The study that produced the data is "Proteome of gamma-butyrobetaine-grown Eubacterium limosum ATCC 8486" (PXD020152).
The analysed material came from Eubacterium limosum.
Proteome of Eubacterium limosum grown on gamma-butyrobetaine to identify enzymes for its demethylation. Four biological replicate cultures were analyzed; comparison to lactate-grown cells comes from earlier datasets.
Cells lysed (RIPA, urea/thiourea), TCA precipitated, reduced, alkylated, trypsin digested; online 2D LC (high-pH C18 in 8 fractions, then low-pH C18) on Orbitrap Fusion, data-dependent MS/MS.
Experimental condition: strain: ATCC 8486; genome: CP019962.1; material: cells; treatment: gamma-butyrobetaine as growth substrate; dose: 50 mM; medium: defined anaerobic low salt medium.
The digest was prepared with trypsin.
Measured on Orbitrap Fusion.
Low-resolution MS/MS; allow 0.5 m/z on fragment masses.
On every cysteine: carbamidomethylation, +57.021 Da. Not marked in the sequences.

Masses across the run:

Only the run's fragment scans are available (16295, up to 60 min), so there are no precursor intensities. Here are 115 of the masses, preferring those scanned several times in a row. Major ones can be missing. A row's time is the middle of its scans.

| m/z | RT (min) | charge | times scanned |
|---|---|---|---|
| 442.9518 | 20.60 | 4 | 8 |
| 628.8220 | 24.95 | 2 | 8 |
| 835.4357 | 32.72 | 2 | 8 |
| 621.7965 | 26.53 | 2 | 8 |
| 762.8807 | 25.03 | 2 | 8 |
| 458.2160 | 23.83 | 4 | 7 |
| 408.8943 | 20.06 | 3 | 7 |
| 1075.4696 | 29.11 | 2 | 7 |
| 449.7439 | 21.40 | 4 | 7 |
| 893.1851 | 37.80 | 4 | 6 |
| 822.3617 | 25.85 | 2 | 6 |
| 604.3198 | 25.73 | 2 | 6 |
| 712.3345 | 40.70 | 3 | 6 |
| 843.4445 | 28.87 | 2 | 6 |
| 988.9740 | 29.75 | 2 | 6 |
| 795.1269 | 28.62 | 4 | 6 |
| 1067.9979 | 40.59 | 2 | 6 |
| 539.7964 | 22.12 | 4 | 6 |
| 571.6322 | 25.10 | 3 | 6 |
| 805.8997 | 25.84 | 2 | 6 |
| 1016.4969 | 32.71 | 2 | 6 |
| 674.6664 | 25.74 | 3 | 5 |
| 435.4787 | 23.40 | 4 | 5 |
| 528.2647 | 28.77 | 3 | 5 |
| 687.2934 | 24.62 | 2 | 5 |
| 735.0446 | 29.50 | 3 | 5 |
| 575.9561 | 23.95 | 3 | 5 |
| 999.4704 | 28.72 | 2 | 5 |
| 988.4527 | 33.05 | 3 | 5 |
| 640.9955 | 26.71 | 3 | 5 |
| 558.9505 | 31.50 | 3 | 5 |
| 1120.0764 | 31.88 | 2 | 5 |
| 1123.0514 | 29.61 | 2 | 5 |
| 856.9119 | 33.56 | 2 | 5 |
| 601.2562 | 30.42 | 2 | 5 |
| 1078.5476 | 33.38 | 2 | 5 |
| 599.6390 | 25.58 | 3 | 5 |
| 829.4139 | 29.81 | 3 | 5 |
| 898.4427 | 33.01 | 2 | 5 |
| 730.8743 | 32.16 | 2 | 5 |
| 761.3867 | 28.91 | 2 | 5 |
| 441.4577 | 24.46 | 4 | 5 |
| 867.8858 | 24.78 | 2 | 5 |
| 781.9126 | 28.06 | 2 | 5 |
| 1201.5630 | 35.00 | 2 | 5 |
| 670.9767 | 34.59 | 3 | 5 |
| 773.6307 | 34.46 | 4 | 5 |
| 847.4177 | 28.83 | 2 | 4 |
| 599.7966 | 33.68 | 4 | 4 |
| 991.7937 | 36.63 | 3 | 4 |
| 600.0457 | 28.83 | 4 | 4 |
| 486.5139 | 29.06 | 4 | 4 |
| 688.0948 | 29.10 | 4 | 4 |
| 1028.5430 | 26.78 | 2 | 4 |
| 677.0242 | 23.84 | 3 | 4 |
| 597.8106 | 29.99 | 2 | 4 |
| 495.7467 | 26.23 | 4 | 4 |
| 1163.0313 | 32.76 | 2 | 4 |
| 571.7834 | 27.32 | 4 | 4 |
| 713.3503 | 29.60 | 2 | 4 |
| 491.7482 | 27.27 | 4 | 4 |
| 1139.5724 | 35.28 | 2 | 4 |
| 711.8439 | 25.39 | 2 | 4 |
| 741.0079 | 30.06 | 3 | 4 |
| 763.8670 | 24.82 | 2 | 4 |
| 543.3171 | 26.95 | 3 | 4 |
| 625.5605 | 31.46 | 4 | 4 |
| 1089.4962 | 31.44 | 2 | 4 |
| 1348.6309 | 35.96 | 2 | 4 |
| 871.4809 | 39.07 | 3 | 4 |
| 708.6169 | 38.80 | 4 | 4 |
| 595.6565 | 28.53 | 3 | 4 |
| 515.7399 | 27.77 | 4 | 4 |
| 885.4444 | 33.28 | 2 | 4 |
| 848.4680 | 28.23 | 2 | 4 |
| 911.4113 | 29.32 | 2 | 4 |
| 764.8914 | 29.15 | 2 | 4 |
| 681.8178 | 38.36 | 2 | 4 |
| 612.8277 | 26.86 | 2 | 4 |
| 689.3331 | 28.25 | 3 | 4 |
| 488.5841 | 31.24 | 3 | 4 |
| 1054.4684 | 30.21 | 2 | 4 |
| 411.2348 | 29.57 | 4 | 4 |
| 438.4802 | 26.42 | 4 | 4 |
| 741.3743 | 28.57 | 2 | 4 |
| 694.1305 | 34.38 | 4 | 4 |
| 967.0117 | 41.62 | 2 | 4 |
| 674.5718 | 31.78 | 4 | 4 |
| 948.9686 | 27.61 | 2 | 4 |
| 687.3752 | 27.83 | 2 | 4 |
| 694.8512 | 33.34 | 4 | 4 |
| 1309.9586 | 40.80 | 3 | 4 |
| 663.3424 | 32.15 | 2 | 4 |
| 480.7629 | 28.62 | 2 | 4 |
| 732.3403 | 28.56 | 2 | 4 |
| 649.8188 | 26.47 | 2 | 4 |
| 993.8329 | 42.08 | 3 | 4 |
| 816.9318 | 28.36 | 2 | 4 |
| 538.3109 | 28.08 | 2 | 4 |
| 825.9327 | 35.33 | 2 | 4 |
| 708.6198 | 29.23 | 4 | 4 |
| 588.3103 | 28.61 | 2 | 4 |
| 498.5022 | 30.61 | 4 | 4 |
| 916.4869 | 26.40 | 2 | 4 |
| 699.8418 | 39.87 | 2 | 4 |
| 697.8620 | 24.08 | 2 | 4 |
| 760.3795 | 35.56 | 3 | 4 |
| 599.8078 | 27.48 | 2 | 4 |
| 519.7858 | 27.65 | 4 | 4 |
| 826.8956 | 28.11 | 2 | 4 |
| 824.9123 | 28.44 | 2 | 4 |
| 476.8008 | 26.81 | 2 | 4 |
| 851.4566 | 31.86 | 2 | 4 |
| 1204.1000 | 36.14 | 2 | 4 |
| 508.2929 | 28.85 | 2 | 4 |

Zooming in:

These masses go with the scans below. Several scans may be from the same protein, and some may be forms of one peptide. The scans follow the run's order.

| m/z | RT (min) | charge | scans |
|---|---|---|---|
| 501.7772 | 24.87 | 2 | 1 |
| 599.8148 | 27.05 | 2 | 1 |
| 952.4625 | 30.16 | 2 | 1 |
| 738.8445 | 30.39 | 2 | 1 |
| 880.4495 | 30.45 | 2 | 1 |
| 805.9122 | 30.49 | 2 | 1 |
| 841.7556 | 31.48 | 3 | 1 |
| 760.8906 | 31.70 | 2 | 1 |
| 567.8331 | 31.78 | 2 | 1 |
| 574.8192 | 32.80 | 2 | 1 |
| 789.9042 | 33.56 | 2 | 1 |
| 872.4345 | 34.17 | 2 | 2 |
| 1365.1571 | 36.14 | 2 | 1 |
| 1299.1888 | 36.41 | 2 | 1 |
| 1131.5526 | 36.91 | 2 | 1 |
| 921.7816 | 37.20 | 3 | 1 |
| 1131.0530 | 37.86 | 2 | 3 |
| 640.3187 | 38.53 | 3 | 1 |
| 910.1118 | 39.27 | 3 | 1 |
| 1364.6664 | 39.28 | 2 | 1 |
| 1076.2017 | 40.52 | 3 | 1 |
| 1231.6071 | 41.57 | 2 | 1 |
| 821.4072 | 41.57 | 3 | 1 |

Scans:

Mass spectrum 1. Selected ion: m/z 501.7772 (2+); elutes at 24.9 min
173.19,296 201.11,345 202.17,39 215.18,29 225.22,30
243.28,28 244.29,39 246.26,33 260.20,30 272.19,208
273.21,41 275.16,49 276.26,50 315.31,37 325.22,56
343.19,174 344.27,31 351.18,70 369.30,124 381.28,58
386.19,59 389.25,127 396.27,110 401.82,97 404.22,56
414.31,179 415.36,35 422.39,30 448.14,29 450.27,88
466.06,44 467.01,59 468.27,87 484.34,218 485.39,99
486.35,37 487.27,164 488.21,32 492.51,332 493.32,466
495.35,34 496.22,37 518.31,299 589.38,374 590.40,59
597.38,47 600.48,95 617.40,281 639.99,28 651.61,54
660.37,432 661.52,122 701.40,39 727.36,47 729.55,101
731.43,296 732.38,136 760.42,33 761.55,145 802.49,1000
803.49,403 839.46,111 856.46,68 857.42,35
Labelled peaks: a2 173.19; b2 201.11; a3 244.29; b3 272.19; y2 276.26; a4 315.31; b4-H2O 325.22; b4 343.19; y3 389.25; b5-H2O 396.27; y8^2+ 401.82; b5 414.31; b5 isotope 415.36; precursor-H2O^2+ 492.51; y4 518.31; y5 589.38; y5 isotope 590.40; y6 660.37; y6 isotope 661.52; b8 727.36; y7 731.43; y7 isotope 732.38; y8 802.49; y8 isotope 803.49; b9 856.46; b9 isotope 857.42
Top hit: SLAAAAELEK [almost certain]

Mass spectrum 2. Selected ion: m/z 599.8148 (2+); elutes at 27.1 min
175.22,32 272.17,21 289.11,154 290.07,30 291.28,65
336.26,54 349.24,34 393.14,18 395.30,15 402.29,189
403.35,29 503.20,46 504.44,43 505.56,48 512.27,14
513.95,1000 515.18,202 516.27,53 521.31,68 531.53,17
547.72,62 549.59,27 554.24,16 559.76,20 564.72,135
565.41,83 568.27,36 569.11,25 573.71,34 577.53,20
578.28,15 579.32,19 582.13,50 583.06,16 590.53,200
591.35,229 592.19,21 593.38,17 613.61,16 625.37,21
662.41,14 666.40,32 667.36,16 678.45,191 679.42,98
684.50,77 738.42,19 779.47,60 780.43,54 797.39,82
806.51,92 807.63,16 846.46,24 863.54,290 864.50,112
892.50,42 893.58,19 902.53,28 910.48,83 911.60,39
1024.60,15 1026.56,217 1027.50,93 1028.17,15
Labelled peaks: y1 175.22; y2-NH3 272.17; y2 289.11; b3 336.26; y3 402.29; y3 isotope 403.35; b5-H2O 503.20; y8^2+ 513.95; b5 521.31; b6-H2O 666.40; y5 678.45; y5 isotope 679.42; b7-H2O 779.47; b7 797.39; y6 806.51; y6 isotope 807.63; y7-NH3 846.46; y7 863.54; y7 isotope 864.50; b8-H2O 892.50; b8 910.48; b8 isotope 911.60; b9 1024.60; y8 1026.56; y8 isotope 1027.50
Top hit: TAYGQYLINR [almost certain]

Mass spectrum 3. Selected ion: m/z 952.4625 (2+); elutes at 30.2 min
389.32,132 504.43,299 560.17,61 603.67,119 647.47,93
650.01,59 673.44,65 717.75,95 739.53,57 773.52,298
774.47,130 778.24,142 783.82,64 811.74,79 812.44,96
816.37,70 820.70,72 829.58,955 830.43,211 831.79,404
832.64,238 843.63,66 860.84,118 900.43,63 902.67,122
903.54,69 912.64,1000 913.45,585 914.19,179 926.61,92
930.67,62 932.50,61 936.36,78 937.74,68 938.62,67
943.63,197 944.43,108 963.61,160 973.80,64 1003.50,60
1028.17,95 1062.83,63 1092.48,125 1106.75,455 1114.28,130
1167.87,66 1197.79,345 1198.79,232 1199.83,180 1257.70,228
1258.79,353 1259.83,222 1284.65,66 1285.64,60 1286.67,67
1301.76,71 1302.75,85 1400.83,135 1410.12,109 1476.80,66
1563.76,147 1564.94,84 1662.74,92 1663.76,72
Labelled peaks: y3 389.32; y4 504.43; y12-H2O^2+ 650.01; y7 773.52; y7 isotope 774.47; y15^2+ 831.79; y8 902.67; precursor-H2O^2+ 943.63; b13-NH3 1284.65; b13-NH3 isotope 1285.64; b13 1301.76; b14 1400.83; y13 1476.80; y14 1563.76; y14 isotope 1564.94; y15 1662.74; y15 isotope 1663.76
Top hit: ALGVSCDNNAEGLVDTIR [almost certain]

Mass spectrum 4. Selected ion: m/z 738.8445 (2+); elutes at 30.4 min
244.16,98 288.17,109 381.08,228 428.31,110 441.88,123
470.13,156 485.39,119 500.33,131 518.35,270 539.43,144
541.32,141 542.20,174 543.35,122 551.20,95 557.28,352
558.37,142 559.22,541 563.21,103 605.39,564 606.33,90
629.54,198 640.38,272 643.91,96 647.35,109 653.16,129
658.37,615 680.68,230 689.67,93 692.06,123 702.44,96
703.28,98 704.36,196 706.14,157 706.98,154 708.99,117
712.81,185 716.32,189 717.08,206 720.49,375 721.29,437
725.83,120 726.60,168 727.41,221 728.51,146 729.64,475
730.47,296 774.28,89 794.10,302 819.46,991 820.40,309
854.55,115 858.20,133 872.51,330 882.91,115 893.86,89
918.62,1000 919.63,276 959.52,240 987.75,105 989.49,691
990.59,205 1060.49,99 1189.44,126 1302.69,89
Labelled peaks: y2 288.17; y4-H2O 500.33; y4 518.35; b6-H2O 541.32; b6 559.22; y5 605.39; y5 isotope 606.33; b7-H2O 640.38; y12^2+ 653.16; b7 658.37; y6 704.36; precursor-H2O^2+ 729.64; y7 819.46; y7 isotope 820.40; b9-H2O 854.55; b9 872.51; y8 918.62; y8 isotope 919.63; b10 959.52; y9 989.49; y9 isotope 990.59; b12 1189.44; b13 1302.69
Top hit: DGSDLAVDVSDDLR [almost certain]

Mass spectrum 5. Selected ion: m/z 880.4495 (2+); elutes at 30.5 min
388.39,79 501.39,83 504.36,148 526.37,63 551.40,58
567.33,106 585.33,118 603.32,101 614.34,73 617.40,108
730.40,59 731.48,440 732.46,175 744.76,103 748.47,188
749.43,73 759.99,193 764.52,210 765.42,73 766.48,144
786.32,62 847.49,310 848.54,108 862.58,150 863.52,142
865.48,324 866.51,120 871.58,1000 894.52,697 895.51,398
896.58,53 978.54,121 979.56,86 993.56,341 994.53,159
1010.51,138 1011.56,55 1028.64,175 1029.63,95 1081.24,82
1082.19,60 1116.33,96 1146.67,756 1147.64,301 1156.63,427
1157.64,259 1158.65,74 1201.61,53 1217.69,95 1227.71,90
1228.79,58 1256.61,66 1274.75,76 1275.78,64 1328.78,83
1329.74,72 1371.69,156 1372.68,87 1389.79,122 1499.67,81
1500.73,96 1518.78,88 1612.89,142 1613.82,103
Labelled peaks: y5 504.36; b5-NH3 526.37; b6 614.34; y6 617.40; y15^2+ 759.99; y7 764.52; y8 863.52; precursor-H2O^2+ 871.58; y9 or b10-H2O 978.54; y11 1146.67; y11 isotope 1147.64; y12 1217.69; b12 1256.61; y13 1274.75; y13 isotope 1275.78; y14-H2O 1371.69; y14-H2O isotope 1372.68; y14 1389.79; y15-H2O 1500.73; y15 1518.78
Top hit: QIEN[Deamidated]GAPADVFISAAQK [highly likely]

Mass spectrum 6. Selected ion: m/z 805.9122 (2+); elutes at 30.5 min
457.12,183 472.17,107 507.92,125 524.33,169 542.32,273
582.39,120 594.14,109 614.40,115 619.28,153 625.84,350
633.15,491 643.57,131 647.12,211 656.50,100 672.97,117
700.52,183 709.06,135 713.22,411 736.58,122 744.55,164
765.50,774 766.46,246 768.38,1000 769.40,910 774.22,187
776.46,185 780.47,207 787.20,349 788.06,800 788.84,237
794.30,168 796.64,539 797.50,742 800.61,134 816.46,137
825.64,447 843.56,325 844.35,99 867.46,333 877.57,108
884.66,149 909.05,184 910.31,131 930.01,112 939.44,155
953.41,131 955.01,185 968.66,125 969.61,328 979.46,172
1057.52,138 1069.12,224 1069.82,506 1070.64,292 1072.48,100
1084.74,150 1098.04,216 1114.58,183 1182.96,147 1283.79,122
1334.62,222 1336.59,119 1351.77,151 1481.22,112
Labelled peaks: y4 or b5-H2O 524.33; b5 542.32; b6 643.57; y11^2+ 656.50; y12^2+ 713.22; b7 744.55; y6 768.38; precursor-H2O^2+ 796.64; b8 843.56; y7 867.46; y8 968.66; y9 1069.82; y9 isotope 1070.64; b12-NH3 1334.62; b12 1351.77
Top hit: GELEITTVN[Deamidated]ETYLK [highly likely]

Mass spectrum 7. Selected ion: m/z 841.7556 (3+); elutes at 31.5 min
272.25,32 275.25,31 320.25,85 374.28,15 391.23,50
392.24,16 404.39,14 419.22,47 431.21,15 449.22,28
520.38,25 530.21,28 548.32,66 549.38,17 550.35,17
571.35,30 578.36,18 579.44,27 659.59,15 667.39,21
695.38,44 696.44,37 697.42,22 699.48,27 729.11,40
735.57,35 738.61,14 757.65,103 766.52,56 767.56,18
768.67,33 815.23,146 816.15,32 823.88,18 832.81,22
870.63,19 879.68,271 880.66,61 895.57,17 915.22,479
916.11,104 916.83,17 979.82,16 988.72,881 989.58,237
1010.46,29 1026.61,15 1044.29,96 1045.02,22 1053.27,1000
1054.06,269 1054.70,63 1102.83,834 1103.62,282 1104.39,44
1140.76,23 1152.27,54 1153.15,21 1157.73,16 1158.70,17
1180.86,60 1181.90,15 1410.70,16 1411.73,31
Labelled peaks: b3 320.25; a4 391.23; b4 419.22; a5 520.38; b5-H2O 530.21; b5 548.32; b5 isotope 549.38; y5 571.35; y10^2+ 579.44; a6 667.39; b6 695.38; y6 699.48; y13^2+ 729.11; y20^3+ 735.57; y14^2+ 757.65; b7 766.52; b7 isotope 767.56; y21^3+ 768.67; y15^2+ 815.23; y16^2+ 879.68; y17^2+ 915.22; y18^2+ 988.72; b9 1010.46; y19-H2O^2+ 1044.29; y19^2+ 1053.27; y20^2+ 1102.83; y21^2+ 1152.27
Top hit: YGVVEFAEDGSVISIEEKPTEPK [almost certain]

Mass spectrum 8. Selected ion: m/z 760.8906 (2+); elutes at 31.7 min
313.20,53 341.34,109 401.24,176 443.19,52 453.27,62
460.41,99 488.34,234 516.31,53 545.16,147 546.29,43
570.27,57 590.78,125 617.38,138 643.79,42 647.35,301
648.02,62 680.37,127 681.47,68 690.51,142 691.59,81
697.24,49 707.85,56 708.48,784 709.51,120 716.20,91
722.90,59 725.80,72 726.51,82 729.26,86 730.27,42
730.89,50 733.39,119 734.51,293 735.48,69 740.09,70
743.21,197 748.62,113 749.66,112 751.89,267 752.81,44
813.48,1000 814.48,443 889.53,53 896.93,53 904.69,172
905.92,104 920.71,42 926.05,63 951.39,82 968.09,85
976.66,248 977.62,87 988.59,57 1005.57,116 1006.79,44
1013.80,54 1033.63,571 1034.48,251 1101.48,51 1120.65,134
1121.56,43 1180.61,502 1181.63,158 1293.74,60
Labelled peaks: a4 313.20; b4 341.34; y3 401.24; a5 460.41; b5 488.34; y4 516.31; y10^2+ 590.78; y5 617.38; y11^2+ 647.35; b7-H2O 690.51; b7-H2O isotope 691.59; b7 708.48; b7 isotope 709.51; precursor-H2O^2+ 751.89; y7 813.48; y7 isotope 814.48; b9 904.69; y8 976.66; y8 isotope 977.62; b10-NH3 988.59; b10 1005.57; y9 1033.63; y9 isotope 1034.48; b11 1120.65; b11 isotope 1121.56; y10 1180.61; y10 isotope 1181.63; y11 1293.74
Top hit: GAVIFGYPVTDPER [almost certain]

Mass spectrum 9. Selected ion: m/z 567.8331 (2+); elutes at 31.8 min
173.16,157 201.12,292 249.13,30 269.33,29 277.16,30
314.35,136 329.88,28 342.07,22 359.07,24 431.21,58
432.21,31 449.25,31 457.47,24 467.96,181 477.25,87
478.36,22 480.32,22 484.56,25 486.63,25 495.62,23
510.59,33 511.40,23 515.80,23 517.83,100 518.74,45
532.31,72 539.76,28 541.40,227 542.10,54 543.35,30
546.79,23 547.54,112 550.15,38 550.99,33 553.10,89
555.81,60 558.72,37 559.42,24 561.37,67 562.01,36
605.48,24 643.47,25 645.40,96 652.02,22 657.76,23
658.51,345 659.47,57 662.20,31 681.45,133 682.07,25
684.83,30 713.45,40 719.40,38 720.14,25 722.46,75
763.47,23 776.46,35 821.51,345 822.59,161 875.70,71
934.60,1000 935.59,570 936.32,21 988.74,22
Labelled peaks: a2 173.16; b2 201.12; b3 314.35; a4 449.25; y8^2+ 467.96; b4 477.25; b4 isotope 478.36; y5 561.37; y6 658.51; y6 isotope 659.47; b7 776.46; y7 821.51; y7 isotope 822.59; b8 875.70; y8 934.60; y8 isotope 935.59; b9 988.74
Top hit: TVIYPMAVLK [almost certain]

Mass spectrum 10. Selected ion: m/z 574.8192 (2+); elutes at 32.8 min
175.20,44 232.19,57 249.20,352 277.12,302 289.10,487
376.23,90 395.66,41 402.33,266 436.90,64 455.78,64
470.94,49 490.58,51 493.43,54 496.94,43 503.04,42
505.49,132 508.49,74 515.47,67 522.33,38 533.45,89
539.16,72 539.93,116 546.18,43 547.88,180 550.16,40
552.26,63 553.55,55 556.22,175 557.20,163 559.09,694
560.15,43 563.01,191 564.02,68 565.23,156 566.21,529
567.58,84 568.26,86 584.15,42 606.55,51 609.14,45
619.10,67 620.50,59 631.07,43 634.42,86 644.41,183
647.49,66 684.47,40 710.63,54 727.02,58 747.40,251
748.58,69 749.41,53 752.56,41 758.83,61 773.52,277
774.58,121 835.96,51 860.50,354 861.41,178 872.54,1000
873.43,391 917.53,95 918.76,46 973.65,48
Labelled peaks: y1 175.20; y2 232.19; a2 249.20; b2 277.12; y3 289.10; b3 376.23; y4 402.33; y8^2+ 436.90; y9^2+ 493.43; b4 505.49; y5 515.47; precursor-H2O^2+ 566.21; b5 634.42; y6 644.41; b6 747.40; b6 isotope 748.58; y7 773.52; y7 isotope 774.58; b7 860.50; b7 isotope 861.41; y8 872.54; y8 isotope 873.43; b8 917.53
Top hit: YIVEELLGGR [almost certain]

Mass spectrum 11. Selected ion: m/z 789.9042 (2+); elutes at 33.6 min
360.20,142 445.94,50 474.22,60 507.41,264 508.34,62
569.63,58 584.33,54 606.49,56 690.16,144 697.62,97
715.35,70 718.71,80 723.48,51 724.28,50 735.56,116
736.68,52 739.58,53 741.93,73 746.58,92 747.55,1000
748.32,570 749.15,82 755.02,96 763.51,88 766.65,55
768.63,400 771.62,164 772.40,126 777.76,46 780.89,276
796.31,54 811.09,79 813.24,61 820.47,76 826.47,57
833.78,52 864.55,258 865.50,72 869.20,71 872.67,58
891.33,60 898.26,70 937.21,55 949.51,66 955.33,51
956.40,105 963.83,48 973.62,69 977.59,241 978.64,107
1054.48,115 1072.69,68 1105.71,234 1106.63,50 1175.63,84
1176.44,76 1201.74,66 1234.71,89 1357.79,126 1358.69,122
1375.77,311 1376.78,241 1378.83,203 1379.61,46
Labelled peaks: y4 360.20; b5 474.22; y5 507.41; y5 isotope 508.34; b6-H2O 584.33; y6 606.49; y13^2+ 690.16; b7 715.35; y7 735.56; y7 isotope 736.68; y14^2+ 746.58; precursor-H2O^2+ 780.89; b8-H2O 826.47; y8 864.55; y8 isotope 865.50; b9 973.62; y9 977.59; y9 isotope 978.64; b10 1072.69; y10 1105.71; y10 isotope 1106.63; b11-H2O 1201.74; y11 1234.71; b13-H2O 1357.79; b13-H2O isotope 1358.69; b13 1375.77; b13 isotope 1376.78; y13 1378.83
Top hit: SIGSEQLEEVFGVGK [almost certain]

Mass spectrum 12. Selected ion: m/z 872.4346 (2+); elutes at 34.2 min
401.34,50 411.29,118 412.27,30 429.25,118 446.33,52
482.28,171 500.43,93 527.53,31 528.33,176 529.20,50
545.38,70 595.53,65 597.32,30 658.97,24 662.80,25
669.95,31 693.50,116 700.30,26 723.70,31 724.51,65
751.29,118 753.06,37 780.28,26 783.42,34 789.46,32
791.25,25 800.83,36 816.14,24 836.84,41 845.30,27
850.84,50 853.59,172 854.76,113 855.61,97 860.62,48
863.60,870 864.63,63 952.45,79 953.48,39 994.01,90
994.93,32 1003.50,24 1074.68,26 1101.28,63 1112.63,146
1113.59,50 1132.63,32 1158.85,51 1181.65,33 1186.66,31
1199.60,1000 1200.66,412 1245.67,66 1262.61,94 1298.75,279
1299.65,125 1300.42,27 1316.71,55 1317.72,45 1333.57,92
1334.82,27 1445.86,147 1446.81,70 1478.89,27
Labelled peaks: y3 411.29; y3 isotope 412.27; b4-NH3 429.25; b4 446.33; y4 482.28; b5-H2O 527.53; b5-NH3 528.33; b5-NH3 isotope 529.20; b5 545.38; y5 595.53; y6 724.51; y7 853.59; y7 isotope 854.76; precursor-H2O^2+ 863.60; y8 952.45; y8 isotope 953.48; b9-NH3 1003.50; y9 1112.63; y9 isotope 1113.59; b10-NH3 1132.63; y10-H2O 1181.65; y10 1199.60; y10 isotope 1200.66; b11-NH3 1245.67; b11 1262.61; y11 1298.75; y11 isotope 1299.65; b12-NH3 1316.71; b12-NH3 isotope 1317.72; b12 1333.57; y12 1445.86; y12 isotope 1446.81; b13-H2O 1478.89
Top hit: QGLFVSCVEEIAYTK [almost certain]

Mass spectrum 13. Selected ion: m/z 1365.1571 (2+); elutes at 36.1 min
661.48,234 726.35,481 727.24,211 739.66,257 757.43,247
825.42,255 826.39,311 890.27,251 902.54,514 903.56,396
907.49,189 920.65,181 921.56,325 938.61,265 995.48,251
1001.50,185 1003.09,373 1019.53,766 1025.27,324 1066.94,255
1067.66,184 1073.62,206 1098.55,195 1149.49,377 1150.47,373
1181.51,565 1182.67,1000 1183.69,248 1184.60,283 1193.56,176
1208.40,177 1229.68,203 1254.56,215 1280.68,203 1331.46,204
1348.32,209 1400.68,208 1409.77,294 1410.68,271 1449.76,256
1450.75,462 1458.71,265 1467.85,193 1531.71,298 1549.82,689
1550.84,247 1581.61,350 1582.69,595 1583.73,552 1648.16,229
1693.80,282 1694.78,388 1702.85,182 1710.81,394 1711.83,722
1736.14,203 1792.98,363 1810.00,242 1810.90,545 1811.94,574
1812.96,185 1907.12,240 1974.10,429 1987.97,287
Labelled peaks: y6 726.35; y6 isotope 727.24; b7 757.43; y7 825.42; b8-H2O 902.54; y8 938.61; y9 995.48; b9-H2O 1001.50; b9 1019.53; y11 1181.51; y12 1280.68; y13 1409.77; y13 isotope 1410.68; b13 1449.76; b14-NH3 1531.71; y15 1581.61; y16-NH3 1693.80; y16 1710.81
Top hit: DVTQVLTYVEN[Deamidated]GEVDAGLVYETDAK [about even]

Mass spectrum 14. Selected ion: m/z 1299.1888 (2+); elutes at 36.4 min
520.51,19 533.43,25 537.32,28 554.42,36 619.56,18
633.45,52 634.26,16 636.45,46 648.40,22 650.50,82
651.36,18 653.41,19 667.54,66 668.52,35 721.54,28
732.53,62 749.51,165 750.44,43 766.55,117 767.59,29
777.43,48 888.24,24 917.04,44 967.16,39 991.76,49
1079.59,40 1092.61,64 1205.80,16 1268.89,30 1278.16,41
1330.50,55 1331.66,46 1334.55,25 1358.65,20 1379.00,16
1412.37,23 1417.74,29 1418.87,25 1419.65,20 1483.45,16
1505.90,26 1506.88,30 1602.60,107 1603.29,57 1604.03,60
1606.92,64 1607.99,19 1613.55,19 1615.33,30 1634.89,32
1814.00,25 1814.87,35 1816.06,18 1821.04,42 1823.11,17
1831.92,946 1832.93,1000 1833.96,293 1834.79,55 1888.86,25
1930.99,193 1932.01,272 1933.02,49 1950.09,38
Labelled peaks: y5 533.43; b5-NH3 537.32; b5 554.42; y6 648.40; b6-NH3 650.50; b6-NH3 isotope 651.36; b6 667.54; b6 isotope 668.52; b7-NH3 749.51; b7-NH3 isotope 750.44; b7 766.55; b7 isotope 767.59; y7 777.43; b9 991.76; y10 1092.61; y13-H2O 1417.74; y13-H2O isotope 1418.87; b14 1505.90; b14 isotope 1506.88; y17-H2O 1814.00; y17-NH3 1814.87; y17-NH3 isotope 1816.06; b17 1821.04; y17 1831.92; y17 isotope 1832.93; y18 1930.99; b18-H2O 1932.01; b18 1950.09
Top hit: NNLVLIVPQGNTEITTIEDLGTDK [highly likely]

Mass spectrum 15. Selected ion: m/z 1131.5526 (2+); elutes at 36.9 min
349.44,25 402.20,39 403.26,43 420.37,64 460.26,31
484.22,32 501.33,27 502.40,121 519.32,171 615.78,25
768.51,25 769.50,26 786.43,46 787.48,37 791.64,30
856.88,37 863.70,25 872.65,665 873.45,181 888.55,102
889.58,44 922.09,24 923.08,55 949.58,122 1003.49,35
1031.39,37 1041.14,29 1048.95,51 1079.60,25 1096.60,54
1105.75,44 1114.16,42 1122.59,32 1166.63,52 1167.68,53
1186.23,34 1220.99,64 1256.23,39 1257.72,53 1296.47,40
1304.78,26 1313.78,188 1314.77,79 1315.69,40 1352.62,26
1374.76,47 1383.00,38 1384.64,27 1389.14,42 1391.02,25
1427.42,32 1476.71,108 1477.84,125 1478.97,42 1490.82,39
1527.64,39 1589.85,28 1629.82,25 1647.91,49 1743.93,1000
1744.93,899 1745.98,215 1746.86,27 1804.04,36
Labelled peaks: b4-H2O 402.20; b4-NH3 403.26; b4 420.37; y4 460.26; b5-H2O 501.33; b5-NH3 502.40; b5 519.32; b8-H2O 768.51; b8-NH3 769.50; y15^2+ 872.65; y8 888.55; y8 isotope 889.58; y16^2+ 922.09; b9 949.58; y9 1003.49; b10-NH3 1079.60; b10 1096.60; precursor-H2O^2+ 1122.59; y10 1166.63; y11 1313.78; y11 isotope 1314.77; b12 1374.76; y12 1476.71; y13 1589.85; y14-NH3 1629.82; y15 1743.93; y15 isotope 1744.93
Top hit: SNFAVPGLYFYDN[Deamidated]DVVEIAK [highly likely]

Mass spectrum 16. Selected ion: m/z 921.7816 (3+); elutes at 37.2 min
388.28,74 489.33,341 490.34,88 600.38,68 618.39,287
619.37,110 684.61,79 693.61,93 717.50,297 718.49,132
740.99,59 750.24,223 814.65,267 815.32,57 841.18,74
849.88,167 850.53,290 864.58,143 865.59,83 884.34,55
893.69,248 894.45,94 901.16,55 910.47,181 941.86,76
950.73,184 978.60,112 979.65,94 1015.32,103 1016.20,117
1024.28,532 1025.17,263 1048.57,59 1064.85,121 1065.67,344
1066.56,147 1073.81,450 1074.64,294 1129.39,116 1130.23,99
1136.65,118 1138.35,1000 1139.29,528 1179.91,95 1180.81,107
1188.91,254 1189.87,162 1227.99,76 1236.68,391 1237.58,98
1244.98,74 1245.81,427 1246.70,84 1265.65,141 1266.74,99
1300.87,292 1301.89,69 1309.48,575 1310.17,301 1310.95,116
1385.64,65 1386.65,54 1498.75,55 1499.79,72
Labelled peaks: y3 388.28; y4 489.33; y4 isotope 490.34; y5-H2O 600.38; y5 618.39; y5 isotope 619.37; b13-H2O^2+ 684.61; b13^2+ 693.61; y6 717.50; y6 isotope 718.49; b14-H2O^2+ 740.99; b14^2+ 750.24; b15^2+ 814.65; b16-H2O^2+ 841.18; b16^2+ 849.88; y7 864.58; y7 isotope 865.59; b17^2+ 893.69; b18^2+ 950.73; y8 978.60; b19^2+ 1024.28; y9-NH3 1048.57; y9 1065.67; y9 isotope 1066.56; b20^2+ 1073.81; y10 1136.65; b21^2+ 1138.35; b22^2+ 1188.91; b23^2+ 1244.98; y11 1265.65; y11 isotope 1266.74; b24^2+ 1309.48; b13 1385.64; b13 isotope 1386.65; b14 1498.75
Top hit: GMAWLDTGTHDSLIEASNFVETIQK [almost certain]

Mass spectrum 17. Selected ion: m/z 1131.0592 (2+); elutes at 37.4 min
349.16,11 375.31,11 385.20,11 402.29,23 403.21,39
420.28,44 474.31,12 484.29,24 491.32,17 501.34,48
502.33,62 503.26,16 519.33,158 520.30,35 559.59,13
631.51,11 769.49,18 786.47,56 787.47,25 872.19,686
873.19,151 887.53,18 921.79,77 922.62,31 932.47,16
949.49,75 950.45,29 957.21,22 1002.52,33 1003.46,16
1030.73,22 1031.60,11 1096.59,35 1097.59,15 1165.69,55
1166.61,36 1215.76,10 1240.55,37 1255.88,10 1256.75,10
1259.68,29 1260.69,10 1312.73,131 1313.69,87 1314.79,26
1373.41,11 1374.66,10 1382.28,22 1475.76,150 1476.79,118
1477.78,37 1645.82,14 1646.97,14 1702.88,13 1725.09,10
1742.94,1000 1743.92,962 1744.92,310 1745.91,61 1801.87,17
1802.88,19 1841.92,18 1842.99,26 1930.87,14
Against scan 15, the neutral mass is about 0.99 Da lighter. Shared peaks include scan 15's b4, b5, b9, b10 and y15^2+.
Labelled peaks: b4-H2O 402.29; b4-NH3 403.21; b4 420.28; b5-H2O 501.34; b5-NH3 502.33; b5-NH3 isotope 503.26; b5 519.33; b5 isotope 520.30; b8-NH3 769.49; b8 786.47; b8 isotope 787.47; y15^2+ 872.19; y8 887.53; b9-NH3 932.47; b9 949.49; b9 isotope 950.45; y17^2+ 957.21; y9 1002.52; y9 isotope 1003.46; y18^2+ 1030.73; b10 1096.59; b10 isotope 1097.59; y10 1165.69; y10 isotope 1166.61; b11 1259.68; b11 isotope 1260.69; y11 1312.73; y11 isotope 1313.69; y12 1475.76; y12 isotope 1476.79; b15 1702.88; y15 1742.94; y15 isotope 1743.92; b16 1801.87; b16 isotope 1802.88
Top hit: SNFAVPGLYFYDNDVVEIAK [almost certain]

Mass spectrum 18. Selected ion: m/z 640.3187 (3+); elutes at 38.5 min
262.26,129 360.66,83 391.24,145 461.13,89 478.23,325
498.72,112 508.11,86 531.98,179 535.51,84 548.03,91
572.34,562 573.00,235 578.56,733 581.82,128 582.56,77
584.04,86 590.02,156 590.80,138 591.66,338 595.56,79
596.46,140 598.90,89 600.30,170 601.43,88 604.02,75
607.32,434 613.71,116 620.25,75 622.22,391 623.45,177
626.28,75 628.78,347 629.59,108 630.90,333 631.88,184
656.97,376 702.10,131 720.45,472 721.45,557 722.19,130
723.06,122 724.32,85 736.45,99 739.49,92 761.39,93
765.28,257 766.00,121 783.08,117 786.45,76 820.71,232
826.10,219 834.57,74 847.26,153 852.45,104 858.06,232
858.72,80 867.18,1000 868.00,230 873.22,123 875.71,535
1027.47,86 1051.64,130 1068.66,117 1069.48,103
Labelled peaks: y2 262.26; y3 391.24; y4 478.23; b11-H2O^2+ 591.66; b11^2+ 600.30; y5 607.32; b6 626.28; b12^2+ 656.97; y6 720.45; b13^2+ 721.45; b7 739.49; b14^2+ 765.28; b8 852.45; y15^2+ 867.18; b16^2+ 873.22; b10 1068.66
Top hit: SVPVQDILDTMIESESR [almost certain]

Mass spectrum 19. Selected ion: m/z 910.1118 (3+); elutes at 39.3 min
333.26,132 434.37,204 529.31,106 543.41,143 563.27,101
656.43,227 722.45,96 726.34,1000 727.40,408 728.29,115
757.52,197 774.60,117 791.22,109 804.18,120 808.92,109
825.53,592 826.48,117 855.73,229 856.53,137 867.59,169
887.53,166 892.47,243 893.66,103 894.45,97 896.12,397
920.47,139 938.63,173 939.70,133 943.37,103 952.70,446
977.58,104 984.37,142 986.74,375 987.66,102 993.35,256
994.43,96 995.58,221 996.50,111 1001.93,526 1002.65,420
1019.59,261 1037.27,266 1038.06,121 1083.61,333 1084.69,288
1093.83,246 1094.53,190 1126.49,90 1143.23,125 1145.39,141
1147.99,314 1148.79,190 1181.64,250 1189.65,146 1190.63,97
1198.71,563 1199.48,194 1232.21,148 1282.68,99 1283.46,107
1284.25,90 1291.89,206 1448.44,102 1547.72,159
Labelled peaks: y3 333.26; y4 434.37; b5 543.41; y5 563.27; b6 656.43; y6 726.34; y6 isotope 727.40; b7 757.52; b14^2+ 774.60; y15^2+ 791.22; y7 825.53; y7 isotope 826.48; y16^2+ 855.73; b16^2+ 867.59; b17^2+ 896.12; b8 920.47; y8 938.63; y8 isotope 939.70; b18^2+ 952.70; y9-H2O or y18-H2O^2+ 977.58; y18^2+ 986.74; y9 995.58; y9 isotope 996.50; b19^2+ 1001.93; b9 1019.59; y19^2+ 1037.27; b20^2+ 1083.61; y20^2+ 1093.83; y21^2+ 1143.23; b21^2+ 1147.99; y11 1181.64; b22-H2O^2+ 1189.65; b22^2+ 1198.71; b24-H2O^2+ 1282.68; b24^2+ 1291.89; b14 1547.72
Top hit: DVTQVLTYVENGEVDAGLVYETDAK [almost certain]

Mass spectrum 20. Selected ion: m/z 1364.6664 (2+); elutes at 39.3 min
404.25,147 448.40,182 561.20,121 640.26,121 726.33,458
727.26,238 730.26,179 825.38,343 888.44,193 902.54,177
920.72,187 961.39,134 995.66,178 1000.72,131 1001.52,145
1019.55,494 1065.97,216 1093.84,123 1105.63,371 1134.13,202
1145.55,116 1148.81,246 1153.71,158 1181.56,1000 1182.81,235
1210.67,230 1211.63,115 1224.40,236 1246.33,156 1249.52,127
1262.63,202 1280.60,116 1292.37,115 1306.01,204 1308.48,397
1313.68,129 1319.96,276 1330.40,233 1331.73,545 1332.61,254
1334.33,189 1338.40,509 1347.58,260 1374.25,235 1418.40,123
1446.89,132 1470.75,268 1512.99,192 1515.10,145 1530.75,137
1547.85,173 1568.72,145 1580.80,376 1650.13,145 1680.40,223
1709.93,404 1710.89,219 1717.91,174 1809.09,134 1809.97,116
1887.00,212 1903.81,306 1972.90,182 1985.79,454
Same neutral mass as scan 19, in a different charge state and at about the same time. The peaks in common include scan 19's b9, b14, y6, y7, y9, y11 and y20^2+.
Labelled peaks: y6 726.33; y6 isotope 727.26; y7 825.38; b8-H2O 902.54; y9 995.66; b9-H2O 1001.52; b9 1019.55; y20^2+ 1093.84; b10 1148.81; y11 1181.56; b11 1262.63; y12 1280.60; b14-NH3 1530.75; b14 1547.85; y15 1580.80; y16 1709.93; y16 isotope 1710.89; y17 1809.09; y17 isotope 1809.97; b18-NH3 1887.00; b18 1903.81
Top hit: DVTQVLTYVENGEVDAGLVYETDAK [highly likely]

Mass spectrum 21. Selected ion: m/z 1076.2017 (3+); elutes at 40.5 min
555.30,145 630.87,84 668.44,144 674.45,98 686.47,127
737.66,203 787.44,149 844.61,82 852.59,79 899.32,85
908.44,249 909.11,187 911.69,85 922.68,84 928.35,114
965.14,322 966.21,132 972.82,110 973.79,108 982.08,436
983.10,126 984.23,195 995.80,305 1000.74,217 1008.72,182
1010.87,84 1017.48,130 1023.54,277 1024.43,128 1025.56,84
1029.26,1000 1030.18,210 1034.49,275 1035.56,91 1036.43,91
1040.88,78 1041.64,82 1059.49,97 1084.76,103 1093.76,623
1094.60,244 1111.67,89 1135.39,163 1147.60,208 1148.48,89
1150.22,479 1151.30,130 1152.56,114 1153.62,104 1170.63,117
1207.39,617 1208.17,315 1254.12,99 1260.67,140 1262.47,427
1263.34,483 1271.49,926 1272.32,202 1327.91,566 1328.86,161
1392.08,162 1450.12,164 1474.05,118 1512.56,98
Labelled peaks: b5-H2O 555.30; y12^2+ 630.87; y6 674.45; b6 or y20^3+ 686.47; y14^2+ 737.66; y16^2+ 844.61; y17^2+ 908.44; b8 or y26^3+ 928.35; y18^2+ 965.14; b18^2+ 984.23; y28^3+ 995.80; y19^2+ 1000.74; y10-NH3 1017.48; b9-H2O 1023.54; b9-H2O isotope 1024.43; y20^2+ 1029.26; y10 1034.49; y10 isotope 1035.56; b19^2+ 1040.88; b9 1041.64; y21^2+ 1093.76; y11 1147.60; y11 isotope 1148.48; y22^2+ 1150.22; b10-H2O 1152.56; b10-H2O isotope 1153.62; b10 1170.63; y23^2+ 1207.39; y12 1260.67; y24^2+ 1271.49; y25^2+ 1327.91; y26^2+ 1392.08; b28^2+ 1512.56
Top hit: EISDQIQNLEGALQDVNVIIGSTDGHEFGK [almost certain]

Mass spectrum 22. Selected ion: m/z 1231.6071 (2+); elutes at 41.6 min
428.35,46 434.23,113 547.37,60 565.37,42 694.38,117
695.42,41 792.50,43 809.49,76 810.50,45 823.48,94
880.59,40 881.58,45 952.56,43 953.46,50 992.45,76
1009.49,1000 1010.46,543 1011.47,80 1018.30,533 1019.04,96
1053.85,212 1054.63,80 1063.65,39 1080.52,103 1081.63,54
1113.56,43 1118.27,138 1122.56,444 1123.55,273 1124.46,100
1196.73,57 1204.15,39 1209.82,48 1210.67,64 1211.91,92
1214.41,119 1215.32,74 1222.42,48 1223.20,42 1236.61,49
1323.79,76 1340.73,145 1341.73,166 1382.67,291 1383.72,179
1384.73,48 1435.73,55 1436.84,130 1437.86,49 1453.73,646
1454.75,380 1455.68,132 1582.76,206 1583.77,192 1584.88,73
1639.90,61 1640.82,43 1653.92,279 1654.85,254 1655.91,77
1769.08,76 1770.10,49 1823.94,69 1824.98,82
Labelled peaks: b4 428.35; y4 434.23; y5 547.37; y6 694.38; y6 isotope 695.42; b8-NH3 792.50; b8 809.49; b8 isotope 810.50; y7 823.48; b9 880.59; y8 952.56; y9 or b10 1009.49; y19^2+ 1018.30; y20^2+ 1053.85; b11-NH3 1063.65; b11 1080.52; b11 isotope 1081.63; y21^2+ 1118.27; y10 1122.56; y10 isotope 1123.55; b12-NH3 1210.67; b13-NH3 1323.79; b13 1340.73; y12 1382.67; y12 isotope 1383.72; b14-NH3 1436.84; b14-NH3 isotope 1437.86; y13 1453.73; y13 isotope 1454.75; y14 1582.76; y14 isotope 1583.77; b16 1639.90; b16 isotope 1640.82; y15 1653.92; y15 isotope 1654.85; b17 1769.08; b17 isotope 1770.10; y17 1823.94; y17 isotope 1824.98
Top hit: VQEAPNGLAEAFIIGEEFIGDDK [almost certain]

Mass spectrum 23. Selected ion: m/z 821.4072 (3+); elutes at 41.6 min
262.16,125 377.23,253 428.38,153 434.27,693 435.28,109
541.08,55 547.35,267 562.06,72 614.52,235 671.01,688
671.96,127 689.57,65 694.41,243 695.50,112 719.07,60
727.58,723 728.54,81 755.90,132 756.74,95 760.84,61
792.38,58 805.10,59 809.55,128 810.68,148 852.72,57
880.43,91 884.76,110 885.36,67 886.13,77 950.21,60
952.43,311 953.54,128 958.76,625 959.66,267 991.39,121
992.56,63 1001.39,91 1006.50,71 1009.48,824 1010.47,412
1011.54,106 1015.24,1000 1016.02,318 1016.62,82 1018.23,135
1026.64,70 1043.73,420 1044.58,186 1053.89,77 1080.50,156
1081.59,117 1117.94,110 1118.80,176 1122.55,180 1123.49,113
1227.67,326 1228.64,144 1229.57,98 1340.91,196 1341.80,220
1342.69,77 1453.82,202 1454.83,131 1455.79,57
Same neutral mass as scan 22, at another charge and at about the same time. Shared peaks include scan 22's y4, y5, y6, y8, y10, y19^2+, y20^2+ and y21^2+.
Labelled peaks: y2 262.16; y3 377.23; b4 428.38; y4 434.27; y4 isotope 435.28; b11^2+ 541.08; y5 547.35; y10^2+ 562.06; b12^2+ 614.52; b13^2+ 671.01; y6 694.41; y6 isotope 695.50; y13^2+ or b14^2+ 727.58; b15^2+ 755.90; b8 809.55; b9 880.43; b17^2+ 885.36; y8 952.43; y8 isotope 953.54; b18^2+ 958.76; y9 1009.48; y9 isotope 1010.47; b19^2+ 1015.24; y19^2+ 1018.23; b20^2+ 1043.73; y20^2+ 1053.89; b11 1080.50; b11 isotope 1081.59; y21^2+ 1117.94; y10 1122.55; y10 isotope 1123.49; b12 1227.67; b12 isotope 1228.64; y13 or b14 1453.82
Top hit: VQEAPNGLAEAFIIGEEFIGDDK [almost certain]

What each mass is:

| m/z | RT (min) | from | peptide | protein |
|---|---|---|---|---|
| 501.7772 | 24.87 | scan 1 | SLAAAAELEK | rfbA |
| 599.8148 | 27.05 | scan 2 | TAYGQYLINR | rfbA |
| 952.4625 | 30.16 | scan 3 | ALGVSCDNNAEGLVDTIR | Methylmalonyl-CoA mutase (A0AAC9QSC6) |
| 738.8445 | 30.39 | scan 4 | DGSDLAVDVSDDLR | Methylmalonyl-CoA mutase (A0AAC9QSC6) |
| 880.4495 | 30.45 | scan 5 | QIEN[Deamidated]GAPADVFISAAQK | modA |
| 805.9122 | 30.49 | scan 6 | GELEITTVN[Deamidated]ETYLK | rfbA |
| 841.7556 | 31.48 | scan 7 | YGVVEFAEDGSVISIEEKPTEPK | rfbA |
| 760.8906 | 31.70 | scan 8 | GAVIFGYPVTDPER | rfbA |
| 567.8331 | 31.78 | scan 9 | TVIYPMAVLK | modA |
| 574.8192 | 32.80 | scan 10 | YIVEELLGGR | Methylmalonyl-CoA mutase (A0AAC9QSC6) |
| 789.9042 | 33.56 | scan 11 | SIGSEQLEEVFGVGK | Methylmalonyl-CoA mutase (A0AAC9QSC6) |
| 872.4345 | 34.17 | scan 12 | QGLFVSCVEEIAYTK | rfbA |
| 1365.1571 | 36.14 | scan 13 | DVTQVLTYVEN[Deamidated]GEVDAGLVYETDAK (uncertain) | modA, if the peptide is right |
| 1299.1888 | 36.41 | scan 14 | NNLVLIVPQGNTEITTIEDLGTDK | modA |
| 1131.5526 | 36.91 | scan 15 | SNFAVPGLYFYDN[Deamidated]DVVEIAK | rfbA |
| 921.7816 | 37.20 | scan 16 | GMAWLDTGTHDSLIEASNFVETIQK | rfbA |
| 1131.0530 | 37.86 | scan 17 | SNFAVPGLYFYDNDVVEIAK | rfbA |
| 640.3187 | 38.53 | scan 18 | SVPVQDILDTMIESESR | Methylmalonyl-CoA mutase (A0AAC9QSC6) |
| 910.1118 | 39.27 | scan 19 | DVTQVLTYVENGEVDAGLVYETDAK | modA |
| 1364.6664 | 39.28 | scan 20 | DVTQVLTYVENGEVDAGLVYETDAK | modA |
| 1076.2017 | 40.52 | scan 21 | EISDQIQNLEGALQDVNVIIGSTDGHEFGK | Methylmalonyl-CoA mutase (A0AAC9QSC6) |
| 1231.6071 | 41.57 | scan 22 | VQEAPNGLAEAFIIGEEFIGDDK | rfbA |
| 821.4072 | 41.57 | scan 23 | VQEAPNGLAEAFIIGEEFIGDDK | rfbA |

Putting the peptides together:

- Scans 1, 2, 6, 7, 8, 12, 15, 16, 17, 22 and 23: 9 peptides of Glucose-1-phosphate thymidylyltransferase (rfbA, A0AAC9QTH1). These scans cover residues 79-101, 119-185, 193-206, 218-242, 244-258 and 276-285 of its 293 residues.
- Scans 3, 4, 10, 11, 18 and 21: 6 peptides of Methylmalonyl-CoA mutase (B2M23_04475, A0AAC9QSC6). These scans cover residues 233-242, 399-413, 440-469, 489-505 and 547-578 of its 581 residues.
- Scans 5, 9, 14, 19 and 20: 4 peptides of Molybdate ABC transporter substrate-binding protein (modA, A0ABT5UMA7). These scans cover residues 81-97, 119-142, 182-206 and 225-234 of its 266 residues. Scan 13 may belong here too.